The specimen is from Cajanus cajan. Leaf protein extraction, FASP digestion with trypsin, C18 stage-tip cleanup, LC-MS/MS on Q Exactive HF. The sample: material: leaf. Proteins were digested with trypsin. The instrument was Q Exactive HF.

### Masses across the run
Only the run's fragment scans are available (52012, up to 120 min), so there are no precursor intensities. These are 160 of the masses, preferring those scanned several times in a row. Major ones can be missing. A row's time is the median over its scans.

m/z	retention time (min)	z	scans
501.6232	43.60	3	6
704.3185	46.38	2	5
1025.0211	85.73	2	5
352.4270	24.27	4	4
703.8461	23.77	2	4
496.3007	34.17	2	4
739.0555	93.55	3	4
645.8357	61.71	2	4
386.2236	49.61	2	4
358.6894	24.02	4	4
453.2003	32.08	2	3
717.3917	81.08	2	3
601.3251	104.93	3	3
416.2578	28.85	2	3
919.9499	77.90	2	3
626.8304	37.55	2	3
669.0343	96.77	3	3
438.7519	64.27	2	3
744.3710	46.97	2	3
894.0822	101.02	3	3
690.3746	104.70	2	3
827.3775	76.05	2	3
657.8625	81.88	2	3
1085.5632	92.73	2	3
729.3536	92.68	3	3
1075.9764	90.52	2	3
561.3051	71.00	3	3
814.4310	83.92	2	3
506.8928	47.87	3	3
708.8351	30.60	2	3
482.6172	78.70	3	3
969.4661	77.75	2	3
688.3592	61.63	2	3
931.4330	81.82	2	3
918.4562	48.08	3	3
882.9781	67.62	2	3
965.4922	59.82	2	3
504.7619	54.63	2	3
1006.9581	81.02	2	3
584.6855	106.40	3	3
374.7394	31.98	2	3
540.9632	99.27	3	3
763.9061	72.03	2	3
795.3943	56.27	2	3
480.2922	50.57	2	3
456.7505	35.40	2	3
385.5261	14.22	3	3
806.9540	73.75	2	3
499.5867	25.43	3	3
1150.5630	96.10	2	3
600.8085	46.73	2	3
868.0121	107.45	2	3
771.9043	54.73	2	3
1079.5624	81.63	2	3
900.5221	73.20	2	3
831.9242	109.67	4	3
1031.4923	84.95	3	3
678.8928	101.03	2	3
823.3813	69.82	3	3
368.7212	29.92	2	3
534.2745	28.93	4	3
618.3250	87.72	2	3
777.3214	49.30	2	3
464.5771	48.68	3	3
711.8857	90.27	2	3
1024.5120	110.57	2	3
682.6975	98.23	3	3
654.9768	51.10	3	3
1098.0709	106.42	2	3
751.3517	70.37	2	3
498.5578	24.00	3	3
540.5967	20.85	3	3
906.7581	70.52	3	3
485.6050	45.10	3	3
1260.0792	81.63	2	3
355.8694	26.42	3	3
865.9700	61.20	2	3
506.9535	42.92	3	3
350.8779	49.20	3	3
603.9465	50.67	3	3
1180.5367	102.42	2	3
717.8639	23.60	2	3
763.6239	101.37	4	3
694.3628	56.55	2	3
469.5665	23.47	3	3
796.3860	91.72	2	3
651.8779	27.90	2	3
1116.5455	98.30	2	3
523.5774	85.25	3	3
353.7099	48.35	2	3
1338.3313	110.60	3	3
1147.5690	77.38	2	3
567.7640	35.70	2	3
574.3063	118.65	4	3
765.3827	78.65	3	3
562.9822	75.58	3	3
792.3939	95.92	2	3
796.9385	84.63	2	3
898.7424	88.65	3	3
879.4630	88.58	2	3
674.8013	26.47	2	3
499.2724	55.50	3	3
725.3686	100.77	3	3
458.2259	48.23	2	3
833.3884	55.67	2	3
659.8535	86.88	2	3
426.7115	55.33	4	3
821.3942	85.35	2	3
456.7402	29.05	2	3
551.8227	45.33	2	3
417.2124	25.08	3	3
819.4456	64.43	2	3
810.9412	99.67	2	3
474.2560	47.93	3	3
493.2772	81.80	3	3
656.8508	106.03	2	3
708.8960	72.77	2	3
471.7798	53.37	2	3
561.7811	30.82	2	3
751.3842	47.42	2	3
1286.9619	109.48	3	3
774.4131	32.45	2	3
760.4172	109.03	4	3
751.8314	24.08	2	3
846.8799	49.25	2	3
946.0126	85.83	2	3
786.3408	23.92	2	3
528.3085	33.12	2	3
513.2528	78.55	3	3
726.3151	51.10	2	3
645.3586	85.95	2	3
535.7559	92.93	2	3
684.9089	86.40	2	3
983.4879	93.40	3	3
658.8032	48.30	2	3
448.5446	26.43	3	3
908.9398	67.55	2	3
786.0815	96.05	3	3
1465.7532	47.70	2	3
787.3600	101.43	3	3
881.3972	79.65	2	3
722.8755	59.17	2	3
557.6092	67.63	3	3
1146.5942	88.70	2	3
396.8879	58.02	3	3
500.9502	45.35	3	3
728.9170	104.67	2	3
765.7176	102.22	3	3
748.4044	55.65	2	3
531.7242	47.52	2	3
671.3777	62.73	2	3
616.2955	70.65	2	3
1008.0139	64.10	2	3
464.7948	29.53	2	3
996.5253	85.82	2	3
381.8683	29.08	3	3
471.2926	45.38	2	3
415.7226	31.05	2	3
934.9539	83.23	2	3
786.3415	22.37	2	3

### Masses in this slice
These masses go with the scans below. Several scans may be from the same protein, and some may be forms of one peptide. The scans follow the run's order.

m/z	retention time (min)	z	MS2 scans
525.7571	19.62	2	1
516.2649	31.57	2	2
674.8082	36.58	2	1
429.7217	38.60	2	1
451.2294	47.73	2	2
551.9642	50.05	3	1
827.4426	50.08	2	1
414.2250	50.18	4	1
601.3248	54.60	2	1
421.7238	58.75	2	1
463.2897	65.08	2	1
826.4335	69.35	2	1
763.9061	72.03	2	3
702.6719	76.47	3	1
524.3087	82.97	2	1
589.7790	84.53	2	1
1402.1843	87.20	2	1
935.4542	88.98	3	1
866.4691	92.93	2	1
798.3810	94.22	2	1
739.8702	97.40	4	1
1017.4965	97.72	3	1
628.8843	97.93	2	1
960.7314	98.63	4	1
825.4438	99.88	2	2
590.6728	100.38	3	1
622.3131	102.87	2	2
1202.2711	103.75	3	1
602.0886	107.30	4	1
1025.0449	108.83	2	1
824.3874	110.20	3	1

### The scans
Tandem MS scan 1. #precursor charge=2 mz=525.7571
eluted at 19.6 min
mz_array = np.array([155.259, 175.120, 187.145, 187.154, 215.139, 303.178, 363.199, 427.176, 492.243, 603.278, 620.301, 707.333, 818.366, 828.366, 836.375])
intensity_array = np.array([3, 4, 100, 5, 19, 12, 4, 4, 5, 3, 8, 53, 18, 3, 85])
Rank 1: TLESQETSR
Posterior probability: 99%
Assigned peaks: y1 (175.120) | a2 (187.145) | b2 (215.139) | y3 (363.199) | y4 (492.243) | y5-NH3 (603.278) | y5 (620.301) | y6 (707.333) | y7-H2O (818.366) | y7 (836.375)

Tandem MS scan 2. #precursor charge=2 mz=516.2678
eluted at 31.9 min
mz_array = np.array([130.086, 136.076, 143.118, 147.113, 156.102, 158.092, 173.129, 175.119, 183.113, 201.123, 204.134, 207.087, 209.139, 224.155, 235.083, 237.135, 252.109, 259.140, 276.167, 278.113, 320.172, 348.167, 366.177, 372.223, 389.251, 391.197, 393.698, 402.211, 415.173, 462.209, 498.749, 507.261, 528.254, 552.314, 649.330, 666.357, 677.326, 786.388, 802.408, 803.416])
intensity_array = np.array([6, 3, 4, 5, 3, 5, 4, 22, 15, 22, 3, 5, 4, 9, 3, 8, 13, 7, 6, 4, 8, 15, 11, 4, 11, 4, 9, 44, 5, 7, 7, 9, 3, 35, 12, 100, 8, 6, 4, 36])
Rank 1: EVHNYLTR
Posterior probability: 99%
Assigned peaks: immonium Y (136.076) | y1-NH3 (158.092) | y1 (175.119) | a2 (201.123) | internal-VH-CO (209.139) | internal-VH (237.135) | internal-HN (252.109) | y2-NH3 (259.140) | y2 (276.167) | internal-NY (278.113) | b3-H2O (348.167) | b3 (366.177) | y3-NH3 (372.223) | y3 (389.251) | internal-NYL (391.197) | y6-NH3^2+ (393.698) | y6^2+ (402.211) | internal-HNY (415.173) | b4-H2O (462.209) | precursor-H2O^2+ (507.261) | internal-HNYL (528.254) | y4 (552.314) | y5-NH3 (649.330) | y5 (666.357) | y6-NH3 (786.388) | y6 (803.416)

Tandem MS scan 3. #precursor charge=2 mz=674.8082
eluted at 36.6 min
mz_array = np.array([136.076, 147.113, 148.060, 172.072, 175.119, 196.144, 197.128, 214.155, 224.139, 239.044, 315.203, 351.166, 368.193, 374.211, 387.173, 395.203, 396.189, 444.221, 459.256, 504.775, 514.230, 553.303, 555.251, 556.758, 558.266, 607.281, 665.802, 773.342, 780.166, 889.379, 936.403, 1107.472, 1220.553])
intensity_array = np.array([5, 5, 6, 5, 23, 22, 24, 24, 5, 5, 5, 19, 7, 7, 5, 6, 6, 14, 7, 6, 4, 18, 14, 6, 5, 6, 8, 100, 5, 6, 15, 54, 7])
Rank 1: QLGNYPGREDAE
Posterior probability: 90%
Assigned peaks: immonium Y (136.076) | y1 (148.060) | internal-GN (172.072) | a2 (214.155) | b2-H2O (224.139) | y7^2+ (387.173) | b4-H2O (395.203) | b4-NH3 (396.189) | internal-PGRED (555.251) | b10-H2O^2+ (556.758) | b5-H2O (558.266) | precursor-H2O^2+ (665.802) | y7 (773.342) | y8 (936.403) | y10 (1107.472) | y11 (1220.553)

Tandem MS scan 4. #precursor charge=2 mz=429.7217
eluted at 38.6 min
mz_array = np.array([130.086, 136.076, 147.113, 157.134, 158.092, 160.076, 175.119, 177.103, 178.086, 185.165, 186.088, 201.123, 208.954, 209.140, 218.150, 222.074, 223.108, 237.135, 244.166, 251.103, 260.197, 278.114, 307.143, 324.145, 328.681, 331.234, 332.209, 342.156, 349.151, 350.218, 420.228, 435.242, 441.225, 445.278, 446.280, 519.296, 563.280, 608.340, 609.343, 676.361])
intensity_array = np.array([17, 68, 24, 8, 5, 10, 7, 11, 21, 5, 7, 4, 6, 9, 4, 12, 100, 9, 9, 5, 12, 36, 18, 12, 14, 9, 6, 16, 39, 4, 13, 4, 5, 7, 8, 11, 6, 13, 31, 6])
Rank 1: SYYNAIK
Posterior probability: 85%
Assigned peaks: y1-NH3 (130.086) | immonium Y (136.076) | y1 (147.113) | internal-NA-CO (158.092) | internal-NA (186.088) | a2 (223.108) | b2 (251.103) | y2 (260.197) | internal-YN (278.114) | y3 (331.234) | internal-YNA (349.151) | y4 (445.278) | y5 (608.340)

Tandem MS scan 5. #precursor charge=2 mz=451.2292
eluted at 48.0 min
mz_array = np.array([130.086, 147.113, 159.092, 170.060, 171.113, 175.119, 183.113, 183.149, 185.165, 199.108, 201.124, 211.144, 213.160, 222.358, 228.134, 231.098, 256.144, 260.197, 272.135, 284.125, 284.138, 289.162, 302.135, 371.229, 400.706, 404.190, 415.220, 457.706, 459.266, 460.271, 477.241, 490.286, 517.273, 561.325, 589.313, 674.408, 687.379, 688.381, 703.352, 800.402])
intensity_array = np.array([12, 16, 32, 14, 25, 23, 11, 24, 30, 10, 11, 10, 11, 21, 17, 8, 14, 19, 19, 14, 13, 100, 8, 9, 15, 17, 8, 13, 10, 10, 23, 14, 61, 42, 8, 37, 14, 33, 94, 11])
Rank 1: TPWLDNR
Posterior probability: 99%
Assigned peaks: immonium W (159.092) | a2 (171.113) | y1 (175.119) | b2 (199.108) | internal-PW-CO (256.144) | y2-NH3 (272.135) | internal-PW (284.138) | y2 (289.162) | y6^2+ (400.706) | y3 (404.190) | y4 (517.273) | y5 (703.352) | y6 (800.402)

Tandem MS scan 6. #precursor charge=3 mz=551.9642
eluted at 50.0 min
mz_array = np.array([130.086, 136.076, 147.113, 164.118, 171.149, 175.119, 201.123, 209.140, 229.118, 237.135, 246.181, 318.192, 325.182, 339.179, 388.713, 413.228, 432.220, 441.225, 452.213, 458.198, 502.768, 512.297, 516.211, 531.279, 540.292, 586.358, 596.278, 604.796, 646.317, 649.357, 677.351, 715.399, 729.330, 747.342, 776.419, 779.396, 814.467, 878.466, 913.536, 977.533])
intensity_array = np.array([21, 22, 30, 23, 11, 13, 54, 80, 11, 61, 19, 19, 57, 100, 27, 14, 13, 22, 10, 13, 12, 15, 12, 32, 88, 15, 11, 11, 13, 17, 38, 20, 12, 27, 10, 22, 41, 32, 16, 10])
Rank 1: HVVFGHVIDGMDVVK isolated at M+2
Posterior probability: 90%
Assigned peaks: y1-NH3 (130.086) | y1 (147.113) | internal-ID-CO (201.123) | a2 (209.140) | internal-ID (229.118) | b2 (237.135) | y2 (246.181) | b3-H2O (318.192) | b6^2+ (339.179) | b7^2+ (388.713) | internal-VFGH (441.225) | b9^2+ (502.768) | a5 (512.297) | b10^2+ (531.279) | b5 (540.292) | a6 (649.357) | b6 (677.351) | b7 (776.419)

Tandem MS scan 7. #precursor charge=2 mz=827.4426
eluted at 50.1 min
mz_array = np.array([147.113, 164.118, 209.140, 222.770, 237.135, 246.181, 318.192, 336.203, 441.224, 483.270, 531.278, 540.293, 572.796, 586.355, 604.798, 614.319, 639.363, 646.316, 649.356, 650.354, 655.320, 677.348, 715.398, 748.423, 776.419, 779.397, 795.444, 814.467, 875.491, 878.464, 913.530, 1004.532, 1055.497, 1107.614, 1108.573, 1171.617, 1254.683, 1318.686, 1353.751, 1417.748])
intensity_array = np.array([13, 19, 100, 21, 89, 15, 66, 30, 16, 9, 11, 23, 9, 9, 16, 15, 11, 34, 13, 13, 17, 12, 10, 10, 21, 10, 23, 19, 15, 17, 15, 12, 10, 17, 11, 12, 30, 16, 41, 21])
Rank 1: HVVFGHVIDGMDVVK isolated at M+2
Posterior probability: 90%
Assigned peaks: y1 (147.113) | a2 (209.140) | b2 (237.135) | y2 (246.181) | b3-H2O (318.192) | b3 (336.203) | internal-VFGH (441.224) | b4 (483.270) | b10^2+ (531.278) | b5 (540.293) | a6 (649.356) | a6 M+1 (650.354) | b6 (677.348) | a7 (748.423) | b7 (776.419) | b9 (1004.532)

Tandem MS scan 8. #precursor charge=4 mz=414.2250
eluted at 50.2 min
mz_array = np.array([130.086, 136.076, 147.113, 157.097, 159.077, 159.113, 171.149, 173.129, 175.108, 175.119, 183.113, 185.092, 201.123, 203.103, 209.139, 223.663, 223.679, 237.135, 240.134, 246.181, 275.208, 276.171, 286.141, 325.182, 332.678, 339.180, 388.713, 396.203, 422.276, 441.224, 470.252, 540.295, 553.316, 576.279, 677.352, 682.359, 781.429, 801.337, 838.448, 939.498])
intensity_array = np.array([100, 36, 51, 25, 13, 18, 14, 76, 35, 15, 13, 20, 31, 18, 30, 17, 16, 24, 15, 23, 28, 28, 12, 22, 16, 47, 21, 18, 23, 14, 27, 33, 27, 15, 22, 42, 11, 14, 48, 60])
Rank 1: HVVFGHVIDGMDVVK isolated at M+2
Posterior probability: 90%
Assigned peaks: y1-NH3 (130.086) | y1 (147.113) | y3^2+ (173.129) | a2 (209.139) | b2 (237.135) | y2 (246.181) | internal-IDG (286.141) | b6^2+ (339.180) | b7^2+ (388.713) | internal-VFGH (441.224) | b5 (540.295) | b6 (677.352)

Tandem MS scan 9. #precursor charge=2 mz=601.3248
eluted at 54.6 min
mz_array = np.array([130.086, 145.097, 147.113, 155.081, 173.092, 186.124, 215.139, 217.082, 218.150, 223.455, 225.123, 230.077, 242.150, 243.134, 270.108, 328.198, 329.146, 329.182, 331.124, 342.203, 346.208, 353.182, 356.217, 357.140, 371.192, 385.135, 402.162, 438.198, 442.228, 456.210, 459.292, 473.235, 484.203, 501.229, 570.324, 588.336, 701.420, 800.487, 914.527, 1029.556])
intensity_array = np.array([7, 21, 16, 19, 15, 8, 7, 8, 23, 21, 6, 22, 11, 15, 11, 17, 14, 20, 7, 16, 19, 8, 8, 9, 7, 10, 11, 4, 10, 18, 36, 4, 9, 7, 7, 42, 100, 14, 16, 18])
Rank 1: ATDNVLELQAK
Posterior probability: 99%
Assigned peaks: y1-NH3 (130.086) | a2 (145.097) | y1 (147.113) | b2-H2O (155.081) | b2 (173.092) | internal-LE-CO (215.139) | internal-TD (217.082) | y2 (218.150) | internal-LE-H2O (225.123) | internal-DN (230.077) | internal-LQ (242.150) | internal-LE (243.134) | b3-H2O (270.108) | y3-H2O (328.198) | internal-DNV (329.146) | y3-NH3 (329.182) | internal-TDN (331.124) | internal-VLE (342.203) | y3 (346.208) | internal-ELQ-H2O (353.182) | internal-LEL (356.217) | internal-ELQ (371.192) | b4-NH3 (385.135) | b4 (402.162) | internal-DNVL (442.228) | y4 (459.292) | a5 (473.235) | b5-NH3 (484.203) | b5 (501.229) | y5-H2O (570.324) | y5 (588.336) | y6 (701.420) | y7 (800.487) | y8 (914.527) | y9 (1029.556)

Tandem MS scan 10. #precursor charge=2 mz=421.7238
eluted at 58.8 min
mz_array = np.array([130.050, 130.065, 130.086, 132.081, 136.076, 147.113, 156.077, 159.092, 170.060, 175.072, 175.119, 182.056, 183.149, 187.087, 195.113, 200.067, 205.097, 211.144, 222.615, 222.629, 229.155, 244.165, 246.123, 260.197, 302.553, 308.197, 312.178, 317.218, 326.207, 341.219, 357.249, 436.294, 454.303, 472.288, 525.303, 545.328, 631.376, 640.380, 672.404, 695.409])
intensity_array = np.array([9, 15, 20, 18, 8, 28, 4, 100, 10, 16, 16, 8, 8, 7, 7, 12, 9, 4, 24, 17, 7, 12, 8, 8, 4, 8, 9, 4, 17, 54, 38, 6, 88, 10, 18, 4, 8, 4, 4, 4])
Rank 1: DSWPPLK
Posterior probability: 99%
Assigned peaks: y1-NH3 (130.086) | y1 (147.113) | immonium W (159.092) | a2 (175.072) | internal-PL-CO (183.149) | internal-PP (195.113) | internal-PL (211.144) | y2 (260.197) | internal-PPL (308.197) | y5-NH3^2+ (312.178) | y3 (357.249) | y4-H2O (436.294) | y4 (454.303) | y5 (640.380)

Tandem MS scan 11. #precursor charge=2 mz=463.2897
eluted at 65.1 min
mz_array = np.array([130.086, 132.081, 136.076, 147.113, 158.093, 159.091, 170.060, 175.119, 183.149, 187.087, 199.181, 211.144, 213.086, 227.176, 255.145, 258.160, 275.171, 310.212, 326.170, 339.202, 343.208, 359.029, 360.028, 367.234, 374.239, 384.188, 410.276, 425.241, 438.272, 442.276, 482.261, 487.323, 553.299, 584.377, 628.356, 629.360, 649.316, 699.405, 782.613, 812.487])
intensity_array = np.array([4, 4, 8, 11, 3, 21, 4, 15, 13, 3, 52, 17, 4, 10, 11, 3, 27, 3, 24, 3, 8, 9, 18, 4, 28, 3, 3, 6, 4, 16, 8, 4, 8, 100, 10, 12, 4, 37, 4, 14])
Rank 1: IIDPLVGAK
Posterior probability: 99%
Assigned peaks: y1-NH3 (130.086) | y1 (147.113) | internal-PL-CO (183.149) | a2 (199.181) | internal-PL (211.144) | internal-DP (213.086) | b2 (227.176) | y3 (275.171) | internal-PLV (310.212) | internal-IDP (326.170) | internal-PLVG (367.234) | y4 (374.239) | internal-DPLV (425.241) | internal-PLVGA (438.272) | y5 (487.323) | y6 (584.377) | y7 (699.405) | y8 (812.487)

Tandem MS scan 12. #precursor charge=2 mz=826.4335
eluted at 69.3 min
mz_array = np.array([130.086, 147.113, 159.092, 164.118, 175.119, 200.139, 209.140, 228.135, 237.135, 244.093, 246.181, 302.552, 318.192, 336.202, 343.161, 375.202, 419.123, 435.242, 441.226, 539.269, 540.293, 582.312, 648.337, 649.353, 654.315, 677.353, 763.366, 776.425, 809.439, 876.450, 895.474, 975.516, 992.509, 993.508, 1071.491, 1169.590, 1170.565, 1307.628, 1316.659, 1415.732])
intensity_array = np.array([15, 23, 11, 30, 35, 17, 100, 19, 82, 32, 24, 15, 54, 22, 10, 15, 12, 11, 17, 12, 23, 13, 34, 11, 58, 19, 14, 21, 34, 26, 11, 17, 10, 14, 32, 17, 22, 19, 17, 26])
Rank 1: HVVFGHVIDGMDVVK
Posterior probability: 99%
Assigned peaks: y1-NH3 (130.086) | y1 (147.113) | a2 (209.140) | b2 (237.135) | y2 (246.181) | b3-H2O (318.192) | b3 (336.202) | internal-DGMD (419.123) | internal-VFGH (441.226) | b5 (540.293) | y6 (648.337) | a6 (649.353) | b12^2+ (654.315) | b6 (677.353) | y7 (763.366) | b7 (776.425) | y8 (876.450) | y9 (975.516) | y11 (1169.590) | b12 (1307.628) | y12 (1316.659) | y13 (1415.732)

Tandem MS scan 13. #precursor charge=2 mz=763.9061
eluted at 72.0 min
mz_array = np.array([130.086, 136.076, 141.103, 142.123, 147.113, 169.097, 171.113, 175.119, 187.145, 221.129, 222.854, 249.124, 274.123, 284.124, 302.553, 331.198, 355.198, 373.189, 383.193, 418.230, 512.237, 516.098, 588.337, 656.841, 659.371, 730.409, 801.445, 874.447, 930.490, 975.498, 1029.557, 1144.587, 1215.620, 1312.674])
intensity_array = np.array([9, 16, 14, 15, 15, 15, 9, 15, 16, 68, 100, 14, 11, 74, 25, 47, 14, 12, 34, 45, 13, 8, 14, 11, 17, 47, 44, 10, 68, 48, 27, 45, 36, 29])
Rank 1: unidentified

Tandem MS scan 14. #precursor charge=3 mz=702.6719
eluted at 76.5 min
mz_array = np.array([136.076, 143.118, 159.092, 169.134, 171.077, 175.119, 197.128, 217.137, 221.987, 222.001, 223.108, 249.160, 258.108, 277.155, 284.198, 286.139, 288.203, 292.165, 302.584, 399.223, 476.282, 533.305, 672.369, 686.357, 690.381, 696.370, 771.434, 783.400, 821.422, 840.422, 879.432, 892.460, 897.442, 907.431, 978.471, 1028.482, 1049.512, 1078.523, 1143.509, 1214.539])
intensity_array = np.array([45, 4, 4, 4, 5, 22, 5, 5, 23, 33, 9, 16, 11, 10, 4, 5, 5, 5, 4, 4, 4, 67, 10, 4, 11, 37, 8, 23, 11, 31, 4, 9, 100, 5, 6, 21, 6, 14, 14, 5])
Rank 1: YKDGILMAADMGGSYGSTLR
Posterior probability: 99%
Assigned peaks: immonium Y (136.076) | y1 (175.119) | internal-AAD (258.108) | internal-GIL (284.198) | internal-DGI (286.139) | y2 (288.203) | b2 (292.165) | internal-DGIL (399.223) | y4 (476.282) | y5 (533.305) | b6-H2O (672.369) | b6 (690.381) | y6 (696.370) | y7 (783.400) | b7 (821.422) | y8 (840.422) | y9-H2O (879.432) | b8 (892.460) | y9 (897.442) | y10 (1028.482) | b10 (1078.523) | y11 (1143.509) | y12 (1214.539)

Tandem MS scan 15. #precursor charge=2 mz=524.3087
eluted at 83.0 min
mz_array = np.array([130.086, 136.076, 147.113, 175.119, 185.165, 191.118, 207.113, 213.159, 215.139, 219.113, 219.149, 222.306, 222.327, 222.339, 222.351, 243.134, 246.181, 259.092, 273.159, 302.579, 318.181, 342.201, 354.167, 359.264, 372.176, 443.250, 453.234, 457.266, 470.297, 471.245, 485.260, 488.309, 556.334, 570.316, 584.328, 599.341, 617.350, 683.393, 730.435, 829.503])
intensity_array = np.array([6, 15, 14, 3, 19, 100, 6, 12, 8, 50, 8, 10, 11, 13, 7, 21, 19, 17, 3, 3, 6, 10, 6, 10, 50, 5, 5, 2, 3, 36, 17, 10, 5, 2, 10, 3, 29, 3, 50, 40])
Rank 1: AFVIEEIVK
Posterior probability: 99%
Assigned peaks: y1-NH3 (130.086) | y1 (147.113) | internal-VI-CO (185.165) | a2 (191.118) | internal-VI (213.159) | internal-IE-CO (215.139) | b2 (219.113) | internal-IE (243.134) | y2 (246.181) | internal-EE (259.092) | b3 (318.181) | internal-VIE (342.201) | internal-IEE-H2O (354.167) | y3 (359.264) | internal-IEE (372.176) | y4-H2O (470.297) | internal-VIEE (471.245) | internal-IEEI (485.260) | y4 (488.309) | y5-H2O (599.341) | y5 (617.350) | y6 (730.435) | y7 (829.503)

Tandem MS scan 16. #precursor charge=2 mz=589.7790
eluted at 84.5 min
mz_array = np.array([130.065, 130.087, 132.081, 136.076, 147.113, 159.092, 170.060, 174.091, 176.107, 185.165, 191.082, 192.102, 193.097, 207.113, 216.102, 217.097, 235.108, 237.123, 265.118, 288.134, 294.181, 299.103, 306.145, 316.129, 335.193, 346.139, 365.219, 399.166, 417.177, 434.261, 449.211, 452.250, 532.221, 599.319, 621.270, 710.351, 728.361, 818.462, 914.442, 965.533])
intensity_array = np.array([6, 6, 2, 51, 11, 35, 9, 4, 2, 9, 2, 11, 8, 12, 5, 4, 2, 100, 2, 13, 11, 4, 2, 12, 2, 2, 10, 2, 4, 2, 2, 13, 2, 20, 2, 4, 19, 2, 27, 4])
Rank 1: TYWEFSAFK
Posterior probability: 99%
Assigned peaks: y1-NH3 (130.087) | immonium Y (136.076) | y1 (147.113) | immonium W (159.092) | internal-FS-CO (207.113) | internal-FS-H2O (217.097) | internal-FS (235.108) | a2 (237.123) | b2 (265.118) | internal-WE-CO (288.134) | y2 (294.181) | internal-FSA (306.145) | internal-WE (316.129) | y3 (365.219) | y7-NH3^2+ (449.211) | y4 (452.250) | y5 (599.319) | y6-H2O (710.351) | y6 (728.361) | y7 (914.442)

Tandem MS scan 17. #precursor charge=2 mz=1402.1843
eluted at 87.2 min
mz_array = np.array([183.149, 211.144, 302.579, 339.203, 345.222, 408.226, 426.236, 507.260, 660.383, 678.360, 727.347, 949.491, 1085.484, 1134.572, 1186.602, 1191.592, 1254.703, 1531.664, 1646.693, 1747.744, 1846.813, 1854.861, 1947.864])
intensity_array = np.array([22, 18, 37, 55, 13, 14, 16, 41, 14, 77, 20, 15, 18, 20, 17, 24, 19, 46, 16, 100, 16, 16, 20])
Rank 1: HVGPGVLSMANAGPNTNGSQFFIC(cam)TVK
Posterior probability: 60%
Assigned peaks: internal-FFI (408.226) | y4 (507.260) | b7 (660.383) | b10 (949.491) | b12 (1134.572) | y10 (1186.602) | b13 (1191.592)

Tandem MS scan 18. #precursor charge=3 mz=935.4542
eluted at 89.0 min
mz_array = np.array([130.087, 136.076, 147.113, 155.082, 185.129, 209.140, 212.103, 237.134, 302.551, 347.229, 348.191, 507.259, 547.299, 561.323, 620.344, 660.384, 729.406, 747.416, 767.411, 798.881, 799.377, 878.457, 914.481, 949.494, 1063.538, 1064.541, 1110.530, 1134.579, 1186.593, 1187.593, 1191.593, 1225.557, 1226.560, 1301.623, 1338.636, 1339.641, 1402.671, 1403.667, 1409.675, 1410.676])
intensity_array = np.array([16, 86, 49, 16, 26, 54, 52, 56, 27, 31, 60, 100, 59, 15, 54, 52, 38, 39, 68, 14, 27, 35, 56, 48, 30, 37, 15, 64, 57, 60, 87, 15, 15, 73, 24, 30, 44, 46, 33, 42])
Rank 1: HVGPGVLSMANAGPNTN(deam)GSQFFIC(cam)TVK
Posterior probability: 90%
Assigned peaks: y1-NH3 (130.087) | y1 (147.113) | internal-GP (155.082) | a2 (209.140) | internal-PN (212.103) | b2 (237.134) | y3 (347.229) | y4 (507.259) | b6 (547.299) | y5 (620.344) | b7 (660.384) | b8-H2O (729.406) | b8 (747.416) | y6 (767.411) | b9 (878.457) | y7 (914.481) | b10 (949.494) | b11 (1063.538) | b11 M+1 (1064.541) | b12 (1134.579) | y10 (1186.593) | y10 M+1 (1187.593) | b13 (1191.593) | y11 (1301.623) | precursor^2+ (1402.671)

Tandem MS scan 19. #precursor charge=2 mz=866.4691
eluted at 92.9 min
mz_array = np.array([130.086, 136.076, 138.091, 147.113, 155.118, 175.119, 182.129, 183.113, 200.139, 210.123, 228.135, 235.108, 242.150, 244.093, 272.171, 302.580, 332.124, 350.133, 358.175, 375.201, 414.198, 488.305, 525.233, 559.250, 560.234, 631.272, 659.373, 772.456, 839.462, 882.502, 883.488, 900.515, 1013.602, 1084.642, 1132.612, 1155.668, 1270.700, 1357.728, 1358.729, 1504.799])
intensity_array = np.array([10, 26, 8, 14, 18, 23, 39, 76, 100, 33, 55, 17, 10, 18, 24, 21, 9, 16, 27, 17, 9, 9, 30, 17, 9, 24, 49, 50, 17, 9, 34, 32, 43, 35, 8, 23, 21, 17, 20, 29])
Rank 1: QVFSDAAIQLGNELVK
Posterior probability: 99%
Assigned peaks: y1-NH3 (130.086) | y1 (147.113) | a2 (200.139) | b2-H2O (210.123) | b2 (228.135) | internal-FS (235.108) | internal-IQ (242.150) | internal-NE (244.093) | internal-FSD-H2O (332.124) | internal-FSD (350.133) | b3-NH3 (358.175) | b3 (375.201) | internal-LGNE (414.198) | y4 (488.305) | b5-H2O (559.250) | b5-NH3 (560.234) | b6-NH3 (631.272) | y6 (659.373) | y7 (772.456) | y8-H2O (882.502) | y8-NH3 (883.488) | y8 (900.515) | y9 (1013.602) | y10 (1084.642) | y11 (1155.668) | y12 (1270.700) | y13 (1357.728) | y13 M+1 (1358.729) | y14 (1504.799)

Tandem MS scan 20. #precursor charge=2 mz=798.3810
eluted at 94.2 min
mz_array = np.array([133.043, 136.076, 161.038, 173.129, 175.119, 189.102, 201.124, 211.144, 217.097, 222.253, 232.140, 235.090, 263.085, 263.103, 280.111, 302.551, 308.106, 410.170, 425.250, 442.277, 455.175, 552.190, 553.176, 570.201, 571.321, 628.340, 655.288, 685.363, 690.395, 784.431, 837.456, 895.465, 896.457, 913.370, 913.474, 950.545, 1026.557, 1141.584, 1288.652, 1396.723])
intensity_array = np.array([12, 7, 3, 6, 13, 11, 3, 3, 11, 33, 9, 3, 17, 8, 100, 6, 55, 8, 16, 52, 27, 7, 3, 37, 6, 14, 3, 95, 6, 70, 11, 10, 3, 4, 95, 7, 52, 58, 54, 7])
Rank 1: no peptide assigned

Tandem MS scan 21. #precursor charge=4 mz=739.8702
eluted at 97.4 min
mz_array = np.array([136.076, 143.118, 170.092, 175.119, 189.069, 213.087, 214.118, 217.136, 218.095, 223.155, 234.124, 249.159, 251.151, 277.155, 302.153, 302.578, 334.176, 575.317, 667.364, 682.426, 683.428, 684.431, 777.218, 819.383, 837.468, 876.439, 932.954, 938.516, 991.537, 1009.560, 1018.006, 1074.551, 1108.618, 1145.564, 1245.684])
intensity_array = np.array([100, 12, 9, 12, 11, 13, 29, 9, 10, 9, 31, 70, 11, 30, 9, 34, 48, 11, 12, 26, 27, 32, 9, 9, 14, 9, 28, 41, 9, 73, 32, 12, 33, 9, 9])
Rank 1: YLGMVNMIGINFEDNHVATGLGNHLAR
Posterior probability: 90%
Assigned peaks: immonium Y (136.076) | y1 (175.119) | internal-GM (189.069) | internal-VN (214.118) | internal-HL-CO (223.155) | a2 (249.159) | internal-HL (251.151) | b2 (277.155) | internal-LGM (302.153) | b3 (334.176) | y6 (667.364) | y8 (837.468) | y17^2+ (932.954) | y9 (938.516) | y10-H2O (991.537) | y10 (1009.560) | y19^2+ (1018.006) | y20^2+ (1074.551) | y11 (1108.618) | b21^2+ (1145.564) | y12 (1245.684)

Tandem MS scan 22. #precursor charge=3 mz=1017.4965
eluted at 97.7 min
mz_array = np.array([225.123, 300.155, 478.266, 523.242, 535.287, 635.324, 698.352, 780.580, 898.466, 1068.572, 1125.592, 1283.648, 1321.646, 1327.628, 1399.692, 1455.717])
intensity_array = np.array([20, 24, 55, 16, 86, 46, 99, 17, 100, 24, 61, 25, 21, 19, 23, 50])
Rank 1: IIKDFMIQGGDFTEGN(deam)GTGGISIYGPSFK
Posterior probability: 90%
Assigned peaks: y4 (478.266) | y5 (535.287) | y6 (698.352) | y8 (898.466) | y10 (1068.572) | y11 (1125.592) | y15 (1455.717)

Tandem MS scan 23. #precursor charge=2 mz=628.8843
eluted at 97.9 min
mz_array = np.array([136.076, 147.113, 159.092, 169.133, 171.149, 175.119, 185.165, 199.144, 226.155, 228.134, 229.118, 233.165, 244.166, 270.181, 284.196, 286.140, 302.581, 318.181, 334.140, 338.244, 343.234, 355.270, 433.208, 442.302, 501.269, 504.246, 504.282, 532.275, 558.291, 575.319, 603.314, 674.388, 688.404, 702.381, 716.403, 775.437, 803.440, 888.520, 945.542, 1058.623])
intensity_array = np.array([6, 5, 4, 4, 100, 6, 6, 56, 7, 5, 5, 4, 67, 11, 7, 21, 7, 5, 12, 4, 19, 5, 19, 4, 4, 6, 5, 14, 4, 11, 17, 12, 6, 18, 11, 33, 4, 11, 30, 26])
Rank 1: VVLGLFGEVVPK
Posterior probability: 99%
Assigned peaks: y1 (147.113) | a2 (171.149) | b2 (199.144) | y2-H2O (226.155) | internal-EV (229.118) | y2 (244.166) | internal-VLG (270.181) | internal-LGL (284.196) | internal-GEV (286.140) | internal-GLF (318.181) | internal-FGE (334.140) | y3 (343.234) | internal-FGEV (433.208) | y4 (442.302) | y7 (775.437) | y8 (888.520) | y9 (945.542) | y10 (1058.623)

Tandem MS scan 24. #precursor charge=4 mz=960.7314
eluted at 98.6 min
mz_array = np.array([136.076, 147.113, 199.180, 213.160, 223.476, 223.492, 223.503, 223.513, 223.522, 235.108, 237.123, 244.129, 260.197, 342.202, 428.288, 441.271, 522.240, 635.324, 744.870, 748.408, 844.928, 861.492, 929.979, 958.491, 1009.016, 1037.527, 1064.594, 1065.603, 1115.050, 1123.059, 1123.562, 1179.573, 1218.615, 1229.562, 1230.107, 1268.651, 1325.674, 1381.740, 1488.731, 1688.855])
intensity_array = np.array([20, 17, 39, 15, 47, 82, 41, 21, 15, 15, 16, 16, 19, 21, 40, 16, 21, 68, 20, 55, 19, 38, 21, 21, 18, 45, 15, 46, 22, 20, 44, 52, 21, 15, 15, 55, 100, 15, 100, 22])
Rank 1: IIKDFMIQGGDFTEGNGTGGISIYGPSFKDESFALK
Posterior probability: 90%
Assigned peaks: immonium Y (136.076) | y1 (147.113) | a2 (199.180) | internal-SF (235.108) | internal-KD (244.129) | y2 (260.197) | internal-KDFM (522.240) | y13^2+ (744.870) | b6 (748.408) | y15^2+ (844.928) | b7 (861.492) | y17^2+ (929.979) | y18^2+ (958.491) | y19^2+ (1009.016) | y20^2+ (1037.527) | y22^2+ (1123.059) | y22^2+ M+1 (1123.562) | b11 (1218.615) | y11 (1268.651) | y12 (1325.674) | y13 (1488.731) | y15 (1688.855)

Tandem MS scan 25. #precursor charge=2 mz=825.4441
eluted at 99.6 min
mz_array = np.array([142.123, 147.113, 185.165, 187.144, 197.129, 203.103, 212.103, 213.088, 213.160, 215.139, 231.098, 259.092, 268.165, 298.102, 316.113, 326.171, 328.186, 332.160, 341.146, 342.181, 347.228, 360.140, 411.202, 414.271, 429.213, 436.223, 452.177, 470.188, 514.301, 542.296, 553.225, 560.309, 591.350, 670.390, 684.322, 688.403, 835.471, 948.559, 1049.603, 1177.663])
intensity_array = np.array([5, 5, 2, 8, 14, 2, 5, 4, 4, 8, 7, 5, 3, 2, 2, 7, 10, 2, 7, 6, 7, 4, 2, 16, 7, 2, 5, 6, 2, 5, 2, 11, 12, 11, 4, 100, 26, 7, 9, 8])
Rank 1: ITEEGATLFPPFSLK
Posterior probability: 99%
Assigned peaks: y1 (147.113) | a2 (187.144) | b2-H2O (197.129) | internal-TE-CO (203.103) | internal-TE-H2O (213.088) | b2 (215.139) | internal-TE (231.098) | internal-EE (259.092) | internal-EEG-H2O (298.102) | internal-EEG (316.113) | b3-H2O (326.171) | internal-PFS (332.160) | internal-FPP (342.181) | y3 (347.228) | internal-TEE (360.140) | internal-PPFS (429.213) | internal-PPFSL (542.296) | y5 (591.350) | y6-H2O (670.390) | b7-H2O (684.322) | y6 (688.403) | y7 (835.471) | y8 (948.559) | y9 (1049.603) | y11 (1177.663)

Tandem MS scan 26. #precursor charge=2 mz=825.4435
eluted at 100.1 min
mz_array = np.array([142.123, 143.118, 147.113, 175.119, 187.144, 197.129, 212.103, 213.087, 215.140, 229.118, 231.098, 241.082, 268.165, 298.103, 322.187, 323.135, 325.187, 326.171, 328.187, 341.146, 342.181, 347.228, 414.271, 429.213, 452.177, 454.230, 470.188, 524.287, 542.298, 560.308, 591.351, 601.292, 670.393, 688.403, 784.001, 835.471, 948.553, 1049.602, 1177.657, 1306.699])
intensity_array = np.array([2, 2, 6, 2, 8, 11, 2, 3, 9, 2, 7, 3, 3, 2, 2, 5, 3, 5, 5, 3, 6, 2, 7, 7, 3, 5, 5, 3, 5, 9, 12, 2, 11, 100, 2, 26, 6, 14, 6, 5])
Same precursor as scan 25. Recurring here: that scan's y1, y3, y5, y6, y7, y8, y9 and y11.
Rank 1: ITEEGATLFPPFSLK
Posterior probability: 99%
Assigned peaks: y1 (147.113) | a2 (187.144) | b2-H2O (197.129) | internal-TE-H2O (213.087) | b2 (215.140) | internal-TE (231.098) | b3-H2O (326.171) | internal-FPP (342.181) | y3 (347.228) | internal-PPFS (429.213) | internal-PPFSL (542.298) | y5 (591.351) | b6 (601.292) | y6-H2O (670.393) | y6 (688.403) | y7 (835.471) | y8 (948.553) | y9 (1049.602) | y11 (1177.657) | y12 (1306.699)

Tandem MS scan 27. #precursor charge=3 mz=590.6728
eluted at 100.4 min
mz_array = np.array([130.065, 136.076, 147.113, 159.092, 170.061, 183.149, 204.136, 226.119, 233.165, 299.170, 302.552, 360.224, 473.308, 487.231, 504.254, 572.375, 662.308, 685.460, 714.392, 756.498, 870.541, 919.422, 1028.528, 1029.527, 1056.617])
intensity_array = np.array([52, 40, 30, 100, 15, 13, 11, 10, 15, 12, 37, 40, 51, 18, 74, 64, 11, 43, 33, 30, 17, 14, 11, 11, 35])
Rank 1: NKFNPLWNALVLGGVK
Posterior probability: 99%
Assigned peaks: y1 (147.113) | immonium W (159.092) | b2-NH3 (226.119) | internal-NAL (299.170) | y4 (360.224) | y5 (473.308) | b4-NH3 (487.231) | b4 (504.254) | y6 (572.375) | y7 (685.460) | b6 (714.392) | y8 (756.498) | y9 (870.541) | y10 (1056.617)

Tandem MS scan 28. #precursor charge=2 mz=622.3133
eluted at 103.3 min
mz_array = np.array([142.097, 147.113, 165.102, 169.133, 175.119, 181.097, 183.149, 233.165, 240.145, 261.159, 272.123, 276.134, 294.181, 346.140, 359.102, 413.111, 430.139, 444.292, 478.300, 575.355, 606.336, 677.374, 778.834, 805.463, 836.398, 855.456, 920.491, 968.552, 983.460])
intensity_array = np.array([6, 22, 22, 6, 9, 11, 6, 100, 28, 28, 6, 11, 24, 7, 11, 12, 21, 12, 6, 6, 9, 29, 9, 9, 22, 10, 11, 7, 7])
Rank 1: none found

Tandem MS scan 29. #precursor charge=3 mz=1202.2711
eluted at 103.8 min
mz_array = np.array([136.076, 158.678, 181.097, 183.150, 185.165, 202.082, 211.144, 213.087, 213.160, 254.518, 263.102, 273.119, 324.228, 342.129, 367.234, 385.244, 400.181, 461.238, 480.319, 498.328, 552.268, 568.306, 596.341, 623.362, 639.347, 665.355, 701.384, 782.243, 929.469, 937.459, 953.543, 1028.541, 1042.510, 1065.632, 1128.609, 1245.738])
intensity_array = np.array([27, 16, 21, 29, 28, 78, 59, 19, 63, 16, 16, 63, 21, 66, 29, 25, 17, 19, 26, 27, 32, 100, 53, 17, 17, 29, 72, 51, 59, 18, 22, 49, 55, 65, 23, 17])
Rank 1: none found

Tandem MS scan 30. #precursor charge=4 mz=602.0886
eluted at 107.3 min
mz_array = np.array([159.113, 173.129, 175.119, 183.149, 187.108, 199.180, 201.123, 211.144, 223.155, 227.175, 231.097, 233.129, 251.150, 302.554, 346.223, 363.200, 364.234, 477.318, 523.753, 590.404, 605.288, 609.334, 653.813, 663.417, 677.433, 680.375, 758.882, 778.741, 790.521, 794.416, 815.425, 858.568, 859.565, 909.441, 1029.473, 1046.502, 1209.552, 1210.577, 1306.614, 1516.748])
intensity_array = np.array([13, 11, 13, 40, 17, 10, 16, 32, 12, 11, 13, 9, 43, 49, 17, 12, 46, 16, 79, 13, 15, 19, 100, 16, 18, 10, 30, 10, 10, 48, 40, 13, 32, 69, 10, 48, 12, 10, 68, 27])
Rank 1: VSLLLHLLPLPYHDNAFVTSR
Posterior probability: 99%
Assigned peaks: a2 (159.113) | internal-SL-CO (173.129) | y1 (175.119) | internal-LP-CO (183.149) | b2 (187.108) | internal-LL-CO (199.180) | internal-SL (201.123) | internal-LP (211.144) | internal-LH-CO (223.155) | internal-LL (227.175) | internal-LH (251.150) | y3 (363.200) | internal-LLH (364.234) | internal-LLLH (477.318) | y9^2+ (523.753) | y10^2+ (605.288) | y5 (609.334) | y11^2+ (653.813) | b6 (663.417) | y6 (680.375) | y13^2+ (758.882) | y7 (794.416) | y14^2+ (815.425) | y8 (909.441) | y9-NH3 (1029.473) | y9 (1046.502) | y10 (1209.552) | y11 (1306.614) | y13 (1516.748)

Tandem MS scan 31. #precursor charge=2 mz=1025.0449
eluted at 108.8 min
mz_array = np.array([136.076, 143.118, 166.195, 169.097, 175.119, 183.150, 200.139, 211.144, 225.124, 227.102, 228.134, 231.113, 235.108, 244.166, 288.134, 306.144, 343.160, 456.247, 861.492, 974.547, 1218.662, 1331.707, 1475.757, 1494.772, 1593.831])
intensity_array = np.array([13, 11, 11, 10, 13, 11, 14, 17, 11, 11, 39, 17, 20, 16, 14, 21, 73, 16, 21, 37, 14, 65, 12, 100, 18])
Rank 1: NIDLVYGGGSVGLMGLISQR
Posterior probability: 90%
Assigned peaks: immonium Y (136.076) | y1 (175.119) | a2 (200.139) | b2 (228.134) | b3 (343.160) | b4 (456.247) | y9 (974.547) | y14 (1331.707) | y15 (1494.772) | y16 (1593.831)

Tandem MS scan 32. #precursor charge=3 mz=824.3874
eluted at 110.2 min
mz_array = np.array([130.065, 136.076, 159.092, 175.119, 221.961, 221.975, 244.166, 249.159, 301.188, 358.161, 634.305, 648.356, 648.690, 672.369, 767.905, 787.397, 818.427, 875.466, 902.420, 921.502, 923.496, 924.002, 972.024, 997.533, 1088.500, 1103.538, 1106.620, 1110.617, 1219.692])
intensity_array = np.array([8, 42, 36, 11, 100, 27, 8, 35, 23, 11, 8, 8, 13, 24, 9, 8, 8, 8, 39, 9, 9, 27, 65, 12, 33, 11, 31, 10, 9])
Rank 1: YLDELILYDNMWDDGNSLGPK
Posterior probability: 90%
Assigned peaks: immonium Y (136.076) | immonium W (159.092) | y2 (244.166) | a2 (249.159) | y3 (301.188) | internal-LDE (358.161) | b5 (634.305) | y7 (672.369) | y8 (787.397) | y9 (902.420) | y10 (1088.500)

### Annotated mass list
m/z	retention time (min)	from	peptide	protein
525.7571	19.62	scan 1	TLESQETSR	Peptidyl-prolyl cis-trans isomerase (A0A151TXG5)
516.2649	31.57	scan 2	EVHNYLTR	Proteasome subunit beta (A0A151QSJ6)
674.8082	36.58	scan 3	QLGNYPGREDAE	cytokinin riboside 5'-monophosphate phosphoribohydrolase (A0A151TTC3)
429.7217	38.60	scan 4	SYYNAIK	Uncharacterized protein (A0A151TCK4)
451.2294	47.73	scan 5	TPWLDNR	Peptidyl-prolyl cis-trans isomerase (A0A151TXG5)
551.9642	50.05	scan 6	HVVFGHVIDGMDVVK isolated at M+2	Peptidyl-prolyl cis-trans isomerase (A0A151TXG5)
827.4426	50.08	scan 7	HVVFGHVIDGMDVVK isolated at M+2	Peptidyl-prolyl cis-trans isomerase (A0A151TXG5)
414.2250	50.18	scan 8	HVVFGHVIDGMDVVK isolated at M+2	Peptidyl-prolyl cis-trans isomerase (A0A151TXG5)
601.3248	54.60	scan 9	ATDNVLELQAK	Peptidyl-prolyl cis-trans isomerase (A0A151TXG5)
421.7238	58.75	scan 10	DSWPPLK	Uncharacterized protein (A0A151TCK4)
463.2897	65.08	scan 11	IIDPLVGAK	Uncharacterized protein (A0A151TCK4)
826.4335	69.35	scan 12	HVVFGHVIDGMDVVK	Peptidyl-prolyl cis-trans isomerase (A0A151TXG5)
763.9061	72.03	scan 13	unknown	-
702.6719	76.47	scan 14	YKDGILMAADMGGSYGSTLR	Proteasome subunit beta (A0A151QSJ6)
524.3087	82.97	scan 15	AFVIEEIVK	Uncharacterized protein (A0A151TCK4)
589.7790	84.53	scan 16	TYWEFSAFK	Proteasome subunit beta (A0A151QSJ6)
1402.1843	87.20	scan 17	HVGPGVLSMANAGPNTNGSQFFIC(cam)TVK (uncertain)	Peptidyl-prolyl cis-trans isomerase (A0A151TXG5), if the peptide is right
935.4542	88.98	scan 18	HVGPGVLSMANAGPNTN(deam)GSQFFIC(cam)TVK	Peptidyl-prolyl cis-trans isomerase (A0A151TXG5)
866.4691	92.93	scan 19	QVFSDAAIQLGNELVK	cytokinin riboside 5'-monophosphate phosphoribohydrolase (A0A151TTC3)
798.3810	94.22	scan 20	unknown	-
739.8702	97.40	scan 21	YLGMVNMIGINFEDNHVATGLGNHLAR	Proteasome subunit beta (A0A151QSJ6)
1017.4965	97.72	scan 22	IIKDFMIQGGDFTEGN(deam)GTGGISIYGPSFK	Peptidyl-prolyl cis-trans isomerase (A0A151TXG5)
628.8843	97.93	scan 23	VVLGLFGEVVPK	Peptidyl-prolyl cis-trans isomerase (A0A151TXG5)
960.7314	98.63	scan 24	IIKDFMIQGGDFTEGNGTGGISIYGPSFKDESFALK	Peptidyl-prolyl cis-trans isomerase (A0A151TXG5)
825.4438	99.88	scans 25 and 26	ITEEGATLFPPFSLK	Proteasome subunit beta (A0A151QSJ6)
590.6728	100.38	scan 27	NKFNPLWNALVLGGVK	Proteasome subunit beta (A0A151QSJ6)
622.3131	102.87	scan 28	unknown	-
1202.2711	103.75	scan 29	unknown	-
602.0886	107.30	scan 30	VSLLLHLLPLPYHDNAFVTSR	Uncharacterized protein (A0A151TCK4)
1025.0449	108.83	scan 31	NIDLVYGGGSVGLMGLISQR	cytokinin riboside 5'-monophosphate phosphoribohydrolase (A0A151TTC3)
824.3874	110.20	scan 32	YLDELILYDNMWDDGNSLGPK	Proteasome subunit beta (A0A151QSJ6)

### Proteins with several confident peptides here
- Scans 1, 5, 6, 7, 8, 9, 12, 18, 22, 23 and 24: 8 peptides of Peptidyl-prolyl cis-trans isomerase (KK1_010980, A0A151TXG5). These scans cover residues 63-73, 92-103 and 126-219 of its 239 residues. Scan 17 may belong here too.
- Scans 2, 14, 16, 21, 25, 26, 27 and 32: 7 peptides of Proteasome subunit beta (KK1_045878, A0A151QSJ6). These scans cover residues 32-51, 82-110, 117-132, 137-163 and 206-229 of its 239 residues.
- Scans 3, 19 and 31: 3 peptides of cytokinin riboside 5'-monophosphate phosphoribohydrolase (KK1_009526, A0A151TTC3). These scans cover residues 25-40, 42-61 and 154-165 of its 165 residues.
- Scans 4, 10, 11, 15 and 30: 5 peptides of Uncharacterized protein (KK1_019385, A0A151TCK4). These scans cover residues 64-70, 80-100, 138-146, 155-161 and 213-221 of its 235 residues.